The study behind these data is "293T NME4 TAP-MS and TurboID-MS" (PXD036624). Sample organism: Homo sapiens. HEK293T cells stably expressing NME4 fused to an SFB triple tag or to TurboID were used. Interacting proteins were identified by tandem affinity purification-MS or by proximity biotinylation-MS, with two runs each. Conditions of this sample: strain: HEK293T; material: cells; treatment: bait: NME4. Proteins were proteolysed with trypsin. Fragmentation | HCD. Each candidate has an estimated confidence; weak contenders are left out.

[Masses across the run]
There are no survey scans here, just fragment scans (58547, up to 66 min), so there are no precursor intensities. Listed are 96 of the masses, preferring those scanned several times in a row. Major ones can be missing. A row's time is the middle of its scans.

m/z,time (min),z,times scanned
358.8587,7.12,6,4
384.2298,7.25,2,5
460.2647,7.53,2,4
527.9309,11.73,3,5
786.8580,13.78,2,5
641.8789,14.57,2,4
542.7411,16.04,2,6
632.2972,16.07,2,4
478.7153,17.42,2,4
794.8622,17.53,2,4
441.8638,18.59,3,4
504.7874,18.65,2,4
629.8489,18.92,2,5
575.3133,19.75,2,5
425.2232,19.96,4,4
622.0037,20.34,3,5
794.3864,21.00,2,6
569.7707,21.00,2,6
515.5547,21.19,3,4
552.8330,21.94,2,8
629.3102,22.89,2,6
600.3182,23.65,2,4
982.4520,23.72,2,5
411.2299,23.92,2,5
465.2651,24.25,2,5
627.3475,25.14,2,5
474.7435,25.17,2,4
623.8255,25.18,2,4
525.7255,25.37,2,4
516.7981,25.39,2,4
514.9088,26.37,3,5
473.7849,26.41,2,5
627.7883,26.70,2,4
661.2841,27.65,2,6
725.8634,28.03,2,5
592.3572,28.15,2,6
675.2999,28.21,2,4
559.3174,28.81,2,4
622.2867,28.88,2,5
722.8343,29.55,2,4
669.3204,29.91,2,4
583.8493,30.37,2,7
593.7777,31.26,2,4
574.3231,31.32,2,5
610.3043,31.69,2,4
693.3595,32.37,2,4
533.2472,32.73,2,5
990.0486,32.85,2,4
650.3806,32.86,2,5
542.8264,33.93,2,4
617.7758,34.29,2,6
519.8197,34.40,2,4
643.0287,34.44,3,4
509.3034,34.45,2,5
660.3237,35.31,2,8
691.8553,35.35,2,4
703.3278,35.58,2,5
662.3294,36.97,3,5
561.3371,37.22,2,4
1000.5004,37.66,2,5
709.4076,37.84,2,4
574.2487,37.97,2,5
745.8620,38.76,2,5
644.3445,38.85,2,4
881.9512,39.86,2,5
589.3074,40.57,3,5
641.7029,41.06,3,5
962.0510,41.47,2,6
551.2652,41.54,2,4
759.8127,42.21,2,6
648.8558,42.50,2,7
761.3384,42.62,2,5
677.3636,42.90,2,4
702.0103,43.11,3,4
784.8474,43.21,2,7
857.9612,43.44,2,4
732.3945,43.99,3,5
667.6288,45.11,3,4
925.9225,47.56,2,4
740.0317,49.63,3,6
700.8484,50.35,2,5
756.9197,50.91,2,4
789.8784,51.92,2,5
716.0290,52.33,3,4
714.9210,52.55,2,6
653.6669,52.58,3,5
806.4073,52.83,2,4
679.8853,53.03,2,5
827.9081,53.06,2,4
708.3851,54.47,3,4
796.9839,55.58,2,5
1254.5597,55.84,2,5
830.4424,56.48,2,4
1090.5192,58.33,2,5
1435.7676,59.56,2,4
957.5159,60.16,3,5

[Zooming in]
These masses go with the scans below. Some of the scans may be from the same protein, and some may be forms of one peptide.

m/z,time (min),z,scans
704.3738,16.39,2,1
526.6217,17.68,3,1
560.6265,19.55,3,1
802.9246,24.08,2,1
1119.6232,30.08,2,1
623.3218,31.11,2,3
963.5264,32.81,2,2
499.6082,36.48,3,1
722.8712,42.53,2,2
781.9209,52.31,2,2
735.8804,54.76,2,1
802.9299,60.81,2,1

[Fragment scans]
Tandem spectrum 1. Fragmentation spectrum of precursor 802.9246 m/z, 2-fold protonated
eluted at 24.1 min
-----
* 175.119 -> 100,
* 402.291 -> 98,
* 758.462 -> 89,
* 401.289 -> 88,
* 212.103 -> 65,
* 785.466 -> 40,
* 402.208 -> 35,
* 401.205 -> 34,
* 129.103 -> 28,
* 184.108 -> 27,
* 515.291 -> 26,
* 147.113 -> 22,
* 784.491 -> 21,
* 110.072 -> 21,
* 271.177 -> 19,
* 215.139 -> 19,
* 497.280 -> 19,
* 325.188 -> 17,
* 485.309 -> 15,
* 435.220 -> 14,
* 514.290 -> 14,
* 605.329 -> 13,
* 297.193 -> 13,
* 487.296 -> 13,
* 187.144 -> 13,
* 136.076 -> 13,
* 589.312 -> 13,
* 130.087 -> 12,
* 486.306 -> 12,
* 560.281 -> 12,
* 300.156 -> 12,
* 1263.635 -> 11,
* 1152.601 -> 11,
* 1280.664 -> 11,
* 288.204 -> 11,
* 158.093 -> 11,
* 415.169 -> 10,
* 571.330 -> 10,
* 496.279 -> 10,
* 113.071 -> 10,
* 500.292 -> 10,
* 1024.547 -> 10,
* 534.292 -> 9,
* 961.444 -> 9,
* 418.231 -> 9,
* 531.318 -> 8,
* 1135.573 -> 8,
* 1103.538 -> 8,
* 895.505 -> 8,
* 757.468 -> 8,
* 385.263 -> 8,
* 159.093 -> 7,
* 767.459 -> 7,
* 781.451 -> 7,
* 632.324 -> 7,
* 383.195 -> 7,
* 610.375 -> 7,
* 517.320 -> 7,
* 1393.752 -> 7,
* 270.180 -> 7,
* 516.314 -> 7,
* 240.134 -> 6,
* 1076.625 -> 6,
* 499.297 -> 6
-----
Assigned peaks: 110.072 is imm(H), 113.071 is a1, 129.103 is y1-H2O, 130.087 is y1-NH3, 147.113 is y1, 184.108 is a2, 212.103 is b2, 297.193 is a3, 325.188 is b3, 401.205 is y4-NH3, 418.231 is y4, 514.290 is y5-NH3, 531.318 is y5, 632.324 is y11-NH3^2+, 781.451 is y7, 895.505 is y8, 961.444 is b8, 1024.547 is y9, 1135.573 is y10-NH3, 1152.601 is y10, 1263.635 is y11-NH3, 1280.664 is y11, 1393.752 is y12
Candidate: [+26.0157]-NALQQENHIIDGVK
Reliability: 85%

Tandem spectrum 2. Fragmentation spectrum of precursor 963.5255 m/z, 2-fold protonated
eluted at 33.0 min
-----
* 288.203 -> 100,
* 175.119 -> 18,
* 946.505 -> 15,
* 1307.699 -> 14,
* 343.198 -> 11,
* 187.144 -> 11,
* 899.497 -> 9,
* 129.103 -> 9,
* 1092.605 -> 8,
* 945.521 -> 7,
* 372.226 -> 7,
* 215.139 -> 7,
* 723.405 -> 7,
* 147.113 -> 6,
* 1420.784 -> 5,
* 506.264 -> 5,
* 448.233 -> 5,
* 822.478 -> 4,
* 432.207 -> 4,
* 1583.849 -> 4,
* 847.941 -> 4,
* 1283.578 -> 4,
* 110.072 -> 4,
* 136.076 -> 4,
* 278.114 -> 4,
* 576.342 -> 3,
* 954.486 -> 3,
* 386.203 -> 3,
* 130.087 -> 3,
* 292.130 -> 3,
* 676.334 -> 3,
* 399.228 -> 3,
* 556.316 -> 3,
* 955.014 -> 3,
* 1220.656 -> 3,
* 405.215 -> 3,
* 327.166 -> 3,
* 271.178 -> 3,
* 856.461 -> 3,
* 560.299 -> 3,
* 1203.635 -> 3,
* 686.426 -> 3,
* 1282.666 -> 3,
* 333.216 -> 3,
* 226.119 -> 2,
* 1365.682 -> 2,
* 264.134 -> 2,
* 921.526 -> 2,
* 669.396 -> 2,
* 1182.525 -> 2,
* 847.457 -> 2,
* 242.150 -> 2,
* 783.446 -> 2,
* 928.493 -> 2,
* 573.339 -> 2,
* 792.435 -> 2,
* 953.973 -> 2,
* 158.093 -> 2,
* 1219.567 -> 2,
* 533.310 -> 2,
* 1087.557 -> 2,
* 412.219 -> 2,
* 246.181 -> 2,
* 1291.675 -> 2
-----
Assigned peaks: 129.103 is y1-H2O, 130.087 is y1-NH3, 136.076 is imm(Y), 147.113 is y1, 187.144 is a2, 215.139 is b2, 246.181 is y2, 333.216 is y3, 343.198 is b3, 386.203 is internal-LSQG, 405.215 is internal-LQY, 448.233 is y4, 506.264 is b4, 576.342 is y5, 723.405 is y6, 792.435 is y14^2+, 822.478 is y7, 847.457 is y15-H2O^2+, 847.941 is y15-NH3^2+, 856.461 is y15^2+, 921.526 is y8, 955.014 is precursor-NH3^2+, 1087.557 is b10-NH3, 1092.605 is y10, 1203.635 is b11, 1220.656 is y11, 1307.699 is y12, 1420.784 is y13, 1583.849 is y14
Candidate: TLQYLSQGNVVFKDSVK
Reliability: 99%

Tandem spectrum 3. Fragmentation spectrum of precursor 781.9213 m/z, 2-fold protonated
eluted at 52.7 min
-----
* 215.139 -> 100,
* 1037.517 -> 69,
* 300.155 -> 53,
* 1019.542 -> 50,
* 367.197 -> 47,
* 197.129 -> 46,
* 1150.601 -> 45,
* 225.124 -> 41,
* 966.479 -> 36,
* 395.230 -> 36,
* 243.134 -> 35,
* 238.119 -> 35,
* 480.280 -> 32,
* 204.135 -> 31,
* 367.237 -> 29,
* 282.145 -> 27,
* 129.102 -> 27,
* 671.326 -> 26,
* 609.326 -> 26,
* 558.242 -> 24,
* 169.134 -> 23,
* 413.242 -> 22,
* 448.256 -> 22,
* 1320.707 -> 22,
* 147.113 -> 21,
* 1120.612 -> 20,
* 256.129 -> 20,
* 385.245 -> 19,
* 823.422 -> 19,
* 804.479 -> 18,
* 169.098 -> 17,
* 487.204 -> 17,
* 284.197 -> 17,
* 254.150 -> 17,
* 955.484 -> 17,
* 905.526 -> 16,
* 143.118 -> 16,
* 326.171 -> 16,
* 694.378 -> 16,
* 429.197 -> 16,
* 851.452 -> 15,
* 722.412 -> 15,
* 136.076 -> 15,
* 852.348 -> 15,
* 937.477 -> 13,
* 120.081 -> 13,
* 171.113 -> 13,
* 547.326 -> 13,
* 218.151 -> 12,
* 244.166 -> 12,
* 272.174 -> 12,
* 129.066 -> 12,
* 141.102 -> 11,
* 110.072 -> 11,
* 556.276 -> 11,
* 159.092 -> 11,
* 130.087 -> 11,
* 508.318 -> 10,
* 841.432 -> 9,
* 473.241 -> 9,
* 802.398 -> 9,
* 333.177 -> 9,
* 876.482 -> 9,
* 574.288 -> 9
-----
Assigned peaks: 129.102 is y1-H2O, 130.087 is y1-NH3, 136.076 is imm(Y), 143.118 is internal-IG-CO, 147.113 is y1, 171.113 is internal-IG, 204.135 is y2, 215.139 is a2, 225.124 is b2-H2O, 243.134 is b2, 282.145 is b3-H2O, 284.197 is internal-IGL, 300.155 is b3, 367.197 is y3, 385.245 is a4, 395.230 is b4-H2O, 413.242 is b4, 429.197 is internal-LADE, 480.280 is y4, 487.204 is internal-DEIE, 508.318 is b5-H2O, 609.326 is y5, 694.378 is b7-H2O, 722.412 is y6, 823.422 is b8-H2O, 841.432 is b8, 851.452 is y7, 966.479 is y8, 1037.517 is y9, 1150.601 is y10, 1320.707 is y12
Candidate: EIGLLADEIEIYGK
Reliability: 99%

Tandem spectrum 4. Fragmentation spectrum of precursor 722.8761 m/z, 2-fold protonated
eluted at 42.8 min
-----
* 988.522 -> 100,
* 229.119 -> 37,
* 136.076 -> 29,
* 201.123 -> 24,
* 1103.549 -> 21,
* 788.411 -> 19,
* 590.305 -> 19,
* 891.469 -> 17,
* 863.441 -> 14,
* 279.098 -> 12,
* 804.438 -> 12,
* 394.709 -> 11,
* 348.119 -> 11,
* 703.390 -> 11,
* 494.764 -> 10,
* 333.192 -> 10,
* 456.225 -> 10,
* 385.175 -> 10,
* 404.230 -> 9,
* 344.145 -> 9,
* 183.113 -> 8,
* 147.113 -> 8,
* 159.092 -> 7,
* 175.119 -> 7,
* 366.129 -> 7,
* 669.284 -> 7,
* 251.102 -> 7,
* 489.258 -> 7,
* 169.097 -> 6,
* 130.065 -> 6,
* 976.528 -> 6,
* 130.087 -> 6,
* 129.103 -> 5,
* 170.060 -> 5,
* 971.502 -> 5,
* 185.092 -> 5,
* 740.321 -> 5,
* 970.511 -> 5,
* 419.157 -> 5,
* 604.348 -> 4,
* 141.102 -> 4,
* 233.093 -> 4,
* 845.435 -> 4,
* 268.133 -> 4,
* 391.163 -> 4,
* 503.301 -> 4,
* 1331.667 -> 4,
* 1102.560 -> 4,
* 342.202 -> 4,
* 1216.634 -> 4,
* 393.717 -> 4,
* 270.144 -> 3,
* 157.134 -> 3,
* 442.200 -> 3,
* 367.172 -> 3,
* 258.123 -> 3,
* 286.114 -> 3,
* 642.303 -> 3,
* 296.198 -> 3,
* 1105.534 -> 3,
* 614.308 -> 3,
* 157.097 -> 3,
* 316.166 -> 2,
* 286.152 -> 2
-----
Assigned peaks: 157.097 is internal-PS-CO, 159.092 is imm(W), 175.119 is y1, 185.092 is internal-PS, 201.123 is a2, 229.119 is b2, 286.152 is y2-NH3, 342.202 is b3, 344.145 is internal-DID, 393.717 is y6-H2O^2+, 489.258 is y3, 494.764 is y8^2+, 590.305 is y4, 703.390 is y5, 804.438 is y6, 891.469 is y7, 970.511 is y8-H2O, 971.502 is y8-NH3, 988.522 is y8, 1103.549 is y9, 1216.634 is y10, 1331.667 is y11
Candidate: LDIDPSTITWQR
Reliability: 99%

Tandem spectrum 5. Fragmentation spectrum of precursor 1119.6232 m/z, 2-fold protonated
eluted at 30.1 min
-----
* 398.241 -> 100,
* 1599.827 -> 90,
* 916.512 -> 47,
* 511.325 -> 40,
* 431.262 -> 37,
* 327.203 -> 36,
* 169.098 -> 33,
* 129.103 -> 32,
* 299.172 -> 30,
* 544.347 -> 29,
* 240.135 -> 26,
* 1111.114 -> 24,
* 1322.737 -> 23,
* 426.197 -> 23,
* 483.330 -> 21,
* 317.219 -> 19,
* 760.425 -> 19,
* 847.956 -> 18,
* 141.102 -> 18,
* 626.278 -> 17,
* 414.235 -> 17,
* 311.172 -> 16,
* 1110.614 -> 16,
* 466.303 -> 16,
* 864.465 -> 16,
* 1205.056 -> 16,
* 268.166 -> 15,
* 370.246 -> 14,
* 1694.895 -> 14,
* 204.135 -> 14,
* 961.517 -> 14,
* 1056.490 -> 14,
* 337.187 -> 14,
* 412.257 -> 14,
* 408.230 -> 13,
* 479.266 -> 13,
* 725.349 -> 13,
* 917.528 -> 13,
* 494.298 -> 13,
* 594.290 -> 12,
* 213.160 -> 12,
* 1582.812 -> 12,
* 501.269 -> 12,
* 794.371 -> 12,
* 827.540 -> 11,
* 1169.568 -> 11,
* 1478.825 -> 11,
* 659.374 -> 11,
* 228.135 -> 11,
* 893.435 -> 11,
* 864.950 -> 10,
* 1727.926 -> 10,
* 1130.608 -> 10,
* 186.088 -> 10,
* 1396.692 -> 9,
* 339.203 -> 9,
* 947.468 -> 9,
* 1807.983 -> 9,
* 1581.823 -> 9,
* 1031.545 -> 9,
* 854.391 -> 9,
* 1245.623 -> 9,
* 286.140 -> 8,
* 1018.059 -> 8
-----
Assigned peaks: 129.103 is y1-H2O, 186.088 is internal-NA, 204.135 is y2, 213.160 is b2, 228.135 is internal-LN, 299.172 is internal-LNA, 317.219 is y3, 327.203 is b3, 370.246 is a4, 398.241 is b4, 412.257 is internal-LNAL, 414.235 is y4-NH3, 431.262 is y4, 483.330 is a5, 494.298 is b5-NH3, 511.325 is b5, 544.347 is y5, 659.374 is y6, 760.425 is y7, 847.956 is b16^2+, 864.465 is y16^2+, 916.512 is y9, 961.517 is b18^2+, 1018.059 is b19^2+, 1031.545 is y10, 1110.614 is precursor-H2O^2+, 1111.114 is precursor-NH3^2+, 1130.608 is y11, 1322.737 is b12, 1478.825 is b14, 1581.823 is y15-H2O, 1582.812 is y15-NH3, 1599.827 is y15, 1694.895 is b16, 1727.926 is y16, 1807.983 is b17
Candidate: VLNALKPEKDVDGVTDINLGK
Reliability: 99%

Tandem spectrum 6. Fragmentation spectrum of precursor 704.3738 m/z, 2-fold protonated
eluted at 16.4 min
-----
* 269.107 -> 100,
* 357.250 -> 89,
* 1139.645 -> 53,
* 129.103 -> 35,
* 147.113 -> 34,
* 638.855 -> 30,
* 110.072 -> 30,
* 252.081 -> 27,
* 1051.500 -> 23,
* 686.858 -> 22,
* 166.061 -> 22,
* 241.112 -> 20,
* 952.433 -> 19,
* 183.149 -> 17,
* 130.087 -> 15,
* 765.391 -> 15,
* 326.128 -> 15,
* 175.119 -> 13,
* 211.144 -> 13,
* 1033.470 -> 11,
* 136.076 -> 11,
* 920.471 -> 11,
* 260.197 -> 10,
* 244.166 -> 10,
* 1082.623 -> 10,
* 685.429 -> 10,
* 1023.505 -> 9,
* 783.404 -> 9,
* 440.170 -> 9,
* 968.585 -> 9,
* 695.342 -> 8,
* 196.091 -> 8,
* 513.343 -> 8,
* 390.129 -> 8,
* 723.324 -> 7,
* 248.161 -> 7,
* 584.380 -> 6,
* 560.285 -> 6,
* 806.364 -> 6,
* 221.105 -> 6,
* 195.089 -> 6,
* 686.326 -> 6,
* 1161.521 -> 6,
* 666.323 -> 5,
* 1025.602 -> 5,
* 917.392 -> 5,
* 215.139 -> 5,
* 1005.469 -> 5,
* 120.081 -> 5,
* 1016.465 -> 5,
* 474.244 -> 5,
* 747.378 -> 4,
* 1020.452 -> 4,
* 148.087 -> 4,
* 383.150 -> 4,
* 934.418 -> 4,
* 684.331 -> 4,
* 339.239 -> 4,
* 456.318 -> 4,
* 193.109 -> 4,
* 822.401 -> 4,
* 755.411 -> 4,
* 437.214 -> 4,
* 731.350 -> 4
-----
Assigned peaks: 110.072 is imm(H), 129.103 is y1-H2O, 130.087 is y1-NH3, 147.113 is y1, 183.149 is internal-PL-CO, 195.089 is internal-HG, 211.144 is internal-PL, 241.112 is a2, 260.197 is y2, 269.107 is b2, 326.128 is b3, 339.239 is y3-H2O, 357.250 is y3, 383.150 is b4, 440.170 is b5, 456.318 is y4, 513.343 is y5, 584.380 is y6, 638.855 is y14^2+, 685.429 is y7, 723.324 is b8, 806.364 is b9-H2O, 934.418 is b11-H2O, 952.433 is b11, 968.585 is y10, 1023.505 is a12, 1025.602 is y11, 1051.500 is b12, 1082.623 is y12, 1139.645 is y13
Candidate: MHGGGPSVTAGVPLK
Reliability: 99%

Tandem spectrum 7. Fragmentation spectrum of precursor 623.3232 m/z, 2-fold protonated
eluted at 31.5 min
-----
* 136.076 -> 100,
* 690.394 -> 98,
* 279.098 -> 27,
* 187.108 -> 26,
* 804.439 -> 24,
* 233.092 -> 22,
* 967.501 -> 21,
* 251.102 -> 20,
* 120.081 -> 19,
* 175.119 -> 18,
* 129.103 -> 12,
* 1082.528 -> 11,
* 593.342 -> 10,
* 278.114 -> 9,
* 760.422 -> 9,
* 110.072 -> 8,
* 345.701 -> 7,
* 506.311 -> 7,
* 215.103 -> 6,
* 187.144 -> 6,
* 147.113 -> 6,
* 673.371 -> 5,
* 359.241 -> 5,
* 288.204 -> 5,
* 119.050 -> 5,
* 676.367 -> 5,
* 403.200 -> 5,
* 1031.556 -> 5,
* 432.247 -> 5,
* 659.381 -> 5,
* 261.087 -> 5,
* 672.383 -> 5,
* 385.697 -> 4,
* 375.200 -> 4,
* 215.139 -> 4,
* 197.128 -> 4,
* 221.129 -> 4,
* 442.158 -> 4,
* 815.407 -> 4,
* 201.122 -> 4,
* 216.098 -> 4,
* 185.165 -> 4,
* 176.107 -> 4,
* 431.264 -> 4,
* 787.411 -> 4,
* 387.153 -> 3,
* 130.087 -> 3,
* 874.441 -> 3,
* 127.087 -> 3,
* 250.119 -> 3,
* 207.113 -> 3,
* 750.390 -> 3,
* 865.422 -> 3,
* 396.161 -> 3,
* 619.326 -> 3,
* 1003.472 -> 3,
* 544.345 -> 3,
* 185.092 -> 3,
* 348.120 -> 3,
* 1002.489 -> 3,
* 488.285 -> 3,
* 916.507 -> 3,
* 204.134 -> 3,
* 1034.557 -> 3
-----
Against scan 5, this peptide measures about 992.60 Da lighter. The peaks in common include that scan's y2, y4, y5, y6, y7, y9 and y10.
Assigned peaks: 129.103 is y1-H2O, 130.087 is y1-NH3, 147.113 is y1, 187.108 is a2, 204.134 is y2, 215.103 is b2, 387.153 is b4, 431.264 is y4, 544.345 is y5, 659.381 is y6, 760.422 is y7, 916.507 is y9, 1031.556 is y10
Candidate: DVDGVTDINLGK
Reliability: 90%

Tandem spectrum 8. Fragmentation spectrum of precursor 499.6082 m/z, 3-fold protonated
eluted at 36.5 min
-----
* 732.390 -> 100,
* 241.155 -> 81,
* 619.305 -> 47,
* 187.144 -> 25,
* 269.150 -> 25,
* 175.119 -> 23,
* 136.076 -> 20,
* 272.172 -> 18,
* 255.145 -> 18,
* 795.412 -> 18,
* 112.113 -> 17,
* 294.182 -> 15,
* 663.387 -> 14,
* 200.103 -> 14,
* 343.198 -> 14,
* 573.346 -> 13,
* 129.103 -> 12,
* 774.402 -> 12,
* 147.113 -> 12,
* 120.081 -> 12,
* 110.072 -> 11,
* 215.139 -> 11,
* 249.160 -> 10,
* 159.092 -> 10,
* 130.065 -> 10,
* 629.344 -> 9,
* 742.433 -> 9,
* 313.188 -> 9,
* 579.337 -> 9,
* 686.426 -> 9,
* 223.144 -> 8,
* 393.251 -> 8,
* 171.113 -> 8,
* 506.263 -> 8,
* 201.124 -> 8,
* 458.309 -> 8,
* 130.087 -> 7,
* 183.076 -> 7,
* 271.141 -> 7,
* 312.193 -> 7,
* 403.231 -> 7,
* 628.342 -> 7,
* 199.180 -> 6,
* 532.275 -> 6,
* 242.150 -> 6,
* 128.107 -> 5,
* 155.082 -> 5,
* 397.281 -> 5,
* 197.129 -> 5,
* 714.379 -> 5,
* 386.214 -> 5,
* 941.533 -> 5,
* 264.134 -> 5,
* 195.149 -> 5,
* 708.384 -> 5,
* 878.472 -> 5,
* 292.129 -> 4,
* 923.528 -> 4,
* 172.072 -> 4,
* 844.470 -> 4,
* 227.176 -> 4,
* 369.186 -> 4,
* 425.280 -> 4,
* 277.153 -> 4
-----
Compared with scan 2, the neutral mass is about 429.23 Da lighter. The peaks in common include that scan's b2, b3, b4 and y1. Moved by the same mass: that scan's y7 to 393.251 (y3 here), y10 to 663.387 (y6 here), y12 to 878.472 (y8 here).
Assigned peaks: 120.081 is imm(F), 129.103 is y1-H2O, 130.087 is y1-NH3, 136.076 is imm(Y), 147.113 is y1, 187.144 is a2, 197.129 is y3^2+, 215.139 is b2, 271.141 is internal-GNV, 277.153 is y2-NH3, 294.182 is y2, 313.188 is internal-NVV, 343.198 is b3, 393.251 is y3, 506.263 is b4, 663.387 is y6, 878.472 is y8
Candidate: TLQYLSQGNVVFK
Reliability: 99%

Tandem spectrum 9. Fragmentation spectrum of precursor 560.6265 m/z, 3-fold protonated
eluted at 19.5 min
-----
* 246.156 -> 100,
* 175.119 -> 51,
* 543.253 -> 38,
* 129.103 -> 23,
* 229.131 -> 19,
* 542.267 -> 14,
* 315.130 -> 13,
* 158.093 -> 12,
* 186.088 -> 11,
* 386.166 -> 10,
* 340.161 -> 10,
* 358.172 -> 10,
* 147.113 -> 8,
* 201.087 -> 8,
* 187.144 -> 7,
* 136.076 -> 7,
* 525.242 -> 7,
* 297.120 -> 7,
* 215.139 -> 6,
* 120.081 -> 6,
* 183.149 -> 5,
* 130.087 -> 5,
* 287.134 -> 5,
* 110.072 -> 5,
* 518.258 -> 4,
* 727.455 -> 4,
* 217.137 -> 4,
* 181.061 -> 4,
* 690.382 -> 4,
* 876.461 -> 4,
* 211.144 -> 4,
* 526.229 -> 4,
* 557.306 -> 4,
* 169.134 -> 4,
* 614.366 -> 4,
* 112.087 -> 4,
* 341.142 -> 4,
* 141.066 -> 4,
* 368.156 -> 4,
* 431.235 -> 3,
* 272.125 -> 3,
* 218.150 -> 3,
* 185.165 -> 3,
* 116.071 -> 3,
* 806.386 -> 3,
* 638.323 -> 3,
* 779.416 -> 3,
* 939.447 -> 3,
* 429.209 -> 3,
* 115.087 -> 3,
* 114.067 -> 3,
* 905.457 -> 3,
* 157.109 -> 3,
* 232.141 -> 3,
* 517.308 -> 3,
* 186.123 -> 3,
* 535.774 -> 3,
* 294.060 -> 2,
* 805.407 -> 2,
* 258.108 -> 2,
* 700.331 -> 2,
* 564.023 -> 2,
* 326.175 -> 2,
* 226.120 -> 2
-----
Assigned peaks: 120.081 is imm(F), 129.103 is y1-H2O, 130.087 is y1-NH3, 147.113 is y1, 211.144 is b2-NH3, 218.150 is y2, 690.382 is y6, 876.461 is b7
Candidate: VKEDKFENPDLFAK
Reliability: 90%

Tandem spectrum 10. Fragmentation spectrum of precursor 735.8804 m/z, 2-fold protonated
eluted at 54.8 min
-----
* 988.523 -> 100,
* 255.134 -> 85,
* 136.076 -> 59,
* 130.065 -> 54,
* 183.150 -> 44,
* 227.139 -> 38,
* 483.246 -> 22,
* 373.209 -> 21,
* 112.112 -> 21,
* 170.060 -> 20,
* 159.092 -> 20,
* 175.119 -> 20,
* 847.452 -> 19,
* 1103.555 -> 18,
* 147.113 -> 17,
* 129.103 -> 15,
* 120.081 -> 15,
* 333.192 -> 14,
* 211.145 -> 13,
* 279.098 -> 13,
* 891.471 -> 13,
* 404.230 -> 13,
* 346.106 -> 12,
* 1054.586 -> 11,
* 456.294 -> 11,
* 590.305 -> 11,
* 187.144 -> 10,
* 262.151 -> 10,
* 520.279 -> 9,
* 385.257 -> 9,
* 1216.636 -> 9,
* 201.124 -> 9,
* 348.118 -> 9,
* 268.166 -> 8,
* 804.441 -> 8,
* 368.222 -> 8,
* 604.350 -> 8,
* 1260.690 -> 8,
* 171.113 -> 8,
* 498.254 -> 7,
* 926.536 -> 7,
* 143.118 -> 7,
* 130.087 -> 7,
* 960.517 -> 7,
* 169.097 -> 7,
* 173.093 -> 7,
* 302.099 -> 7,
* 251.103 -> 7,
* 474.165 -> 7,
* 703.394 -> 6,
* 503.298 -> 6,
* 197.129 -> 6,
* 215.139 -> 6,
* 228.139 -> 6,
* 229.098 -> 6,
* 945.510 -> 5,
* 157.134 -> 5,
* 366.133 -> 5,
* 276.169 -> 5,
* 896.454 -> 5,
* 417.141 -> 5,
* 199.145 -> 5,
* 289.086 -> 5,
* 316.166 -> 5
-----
Compared with scan 4, this peptide measures about 26.01 Da heavier. Shared peaks include that scan's y1, y4, y5, y6, y7, y8, y9 and y10. Shifted by that mass: that scan's b2 to 255.134.
Assigned peaks: 112.112 is a1, 159.092 is imm(W), 175.119 is y1, 227.139 is a2, 255.134 is b2, 368.222 is b3, 483.246 is b4, 590.305 is y4, 703.394 is y5, 804.441 is y6, 891.471 is y7, 988.523 is y8, 1103.555 is y9, 1216.636 is y10
Candidate: [+26.0157]-LDIDPSTITWQR
Reliability: 85%

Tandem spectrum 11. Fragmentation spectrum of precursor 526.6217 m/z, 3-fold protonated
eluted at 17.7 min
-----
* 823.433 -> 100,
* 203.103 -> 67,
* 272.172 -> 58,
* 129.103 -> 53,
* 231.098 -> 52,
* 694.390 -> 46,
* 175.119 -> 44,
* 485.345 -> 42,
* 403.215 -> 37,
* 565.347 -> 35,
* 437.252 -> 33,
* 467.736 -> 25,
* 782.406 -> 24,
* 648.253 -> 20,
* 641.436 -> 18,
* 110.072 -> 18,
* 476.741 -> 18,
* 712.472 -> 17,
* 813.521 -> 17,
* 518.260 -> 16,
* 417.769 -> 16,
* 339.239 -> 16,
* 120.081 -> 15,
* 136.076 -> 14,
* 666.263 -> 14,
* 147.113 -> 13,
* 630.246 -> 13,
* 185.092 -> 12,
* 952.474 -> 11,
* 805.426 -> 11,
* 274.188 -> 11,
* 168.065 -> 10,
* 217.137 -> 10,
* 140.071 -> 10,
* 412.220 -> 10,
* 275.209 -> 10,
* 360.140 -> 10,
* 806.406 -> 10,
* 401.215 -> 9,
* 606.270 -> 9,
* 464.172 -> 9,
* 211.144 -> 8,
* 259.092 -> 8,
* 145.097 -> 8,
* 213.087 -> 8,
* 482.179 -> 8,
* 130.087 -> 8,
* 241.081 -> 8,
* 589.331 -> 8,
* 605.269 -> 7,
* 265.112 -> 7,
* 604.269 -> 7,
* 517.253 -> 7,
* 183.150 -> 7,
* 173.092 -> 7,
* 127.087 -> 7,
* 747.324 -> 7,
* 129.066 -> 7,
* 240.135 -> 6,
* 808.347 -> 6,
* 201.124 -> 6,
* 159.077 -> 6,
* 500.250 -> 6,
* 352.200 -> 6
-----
Assigned peaks: 110.072 is imm(H), 129.103 is y1-H2O, 130.087 is y1-NH3, 147.113 is y1, 213.087 is b4^2+, 275.209 is y2, 339.239 is internal-PLK, 464.172 is b5-H2O, 482.179 is b5, 485.345 is y4, 641.436 is y6, 648.253 is b7-H2O, 666.263 is b7, 694.390 is y15-NH3^2+, 712.472 is y7, 747.324 is b8-H2O, 813.521 is y8
Candidate: [+42.0106]-MHGGGPSVTAGVPLKK
Reliability: 85%

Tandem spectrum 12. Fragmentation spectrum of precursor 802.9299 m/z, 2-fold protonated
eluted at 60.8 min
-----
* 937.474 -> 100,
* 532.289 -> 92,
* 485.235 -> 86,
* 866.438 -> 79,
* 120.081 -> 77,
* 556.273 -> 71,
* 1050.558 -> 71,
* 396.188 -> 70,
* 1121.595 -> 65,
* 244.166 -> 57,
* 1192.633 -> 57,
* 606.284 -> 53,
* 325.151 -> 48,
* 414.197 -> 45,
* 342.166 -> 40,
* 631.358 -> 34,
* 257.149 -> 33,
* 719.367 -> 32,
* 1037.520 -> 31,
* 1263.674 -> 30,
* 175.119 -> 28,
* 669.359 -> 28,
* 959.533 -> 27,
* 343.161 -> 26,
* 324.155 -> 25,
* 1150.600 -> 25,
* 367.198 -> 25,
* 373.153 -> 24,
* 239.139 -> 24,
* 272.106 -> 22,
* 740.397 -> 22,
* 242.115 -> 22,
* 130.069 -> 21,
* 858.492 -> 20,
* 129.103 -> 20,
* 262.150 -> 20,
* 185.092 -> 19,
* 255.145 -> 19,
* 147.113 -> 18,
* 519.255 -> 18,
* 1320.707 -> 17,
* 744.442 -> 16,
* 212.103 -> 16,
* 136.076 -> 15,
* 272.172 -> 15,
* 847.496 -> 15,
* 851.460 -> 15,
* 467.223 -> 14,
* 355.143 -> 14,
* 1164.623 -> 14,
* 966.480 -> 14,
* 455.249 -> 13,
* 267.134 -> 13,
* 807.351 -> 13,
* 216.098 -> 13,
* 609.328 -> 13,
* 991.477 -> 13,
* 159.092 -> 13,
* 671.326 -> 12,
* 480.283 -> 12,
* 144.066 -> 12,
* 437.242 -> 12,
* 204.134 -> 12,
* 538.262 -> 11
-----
Assigned peaks: 129.103 is y1-H2O, 136.076 is imm(Y), 144.066 is a1, 147.113 is y1, 204.134 is y2, 257.149 is a2, 267.134 is b2-H2O, 324.155 is b3-H2O, 342.166 is b3, 367.198 is y3, 437.242 is b4-H2O, 455.249 is b4, 480.283 is y4, 519.255 is y9^2+, 609.328 is y5, 851.460 is y7, 966.480 is y8, 1037.520 is y9, 1150.600 is y10, 1263.674 is y11, 1320.707 is y12
Candidate: [+42.0106]-EIGLLADEIEIYGK
Reliability: 50%

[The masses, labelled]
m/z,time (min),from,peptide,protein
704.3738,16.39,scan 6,MHGGGPSVTAGVPLK,MTHFD1L
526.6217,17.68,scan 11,[+42.0106]-MHGGGPSVTAGVPLKK,MTHFD1L
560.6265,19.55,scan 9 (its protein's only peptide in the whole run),VKEDKFENPDLFAK,DIAPH2 (rests on one peptide)
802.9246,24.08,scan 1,[+26.0157]-NALQQENHIIDGVK,SLIRP
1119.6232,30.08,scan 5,VLNALKPEKDVDGVTDINLGK,MTHFD1L
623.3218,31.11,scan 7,DVDGVTDINLGK,MTHFD1L
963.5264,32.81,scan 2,TLQYLSQGNVVFKDSVK,MRPS25
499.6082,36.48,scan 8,TLQYLSQGNVVFK,MRPS25
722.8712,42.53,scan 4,LDIDPSTITWQR,MTHFD1L
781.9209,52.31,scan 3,EIGLLADEIEIYGK,MTHFD1L
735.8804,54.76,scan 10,[+26.0157]-LDIDPSTITWQR,MTHFD1L
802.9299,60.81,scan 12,[+42.0106]-EIGLLADEIEIYGK (only a guess),"MTHFD1L, if the peptide is right"

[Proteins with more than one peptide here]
- Scans 2 and 8: 2 peptides of Small ribosomal subunit protein mS25 (MRPS25, P82663). These scans cover residues 12-28 of its 173 residues.
- Scans 3, 4, 5, 6, 7, 10 and 11: 6 peptides of Monofunctional C1-tetrahydrofolate synthase, mitochondrial (MTHFD1L, Q6UB35). These scans cover residues 169-189, 380-393, 564-575 and 749-764 of its 978 residues. Scan 12 may belong here too.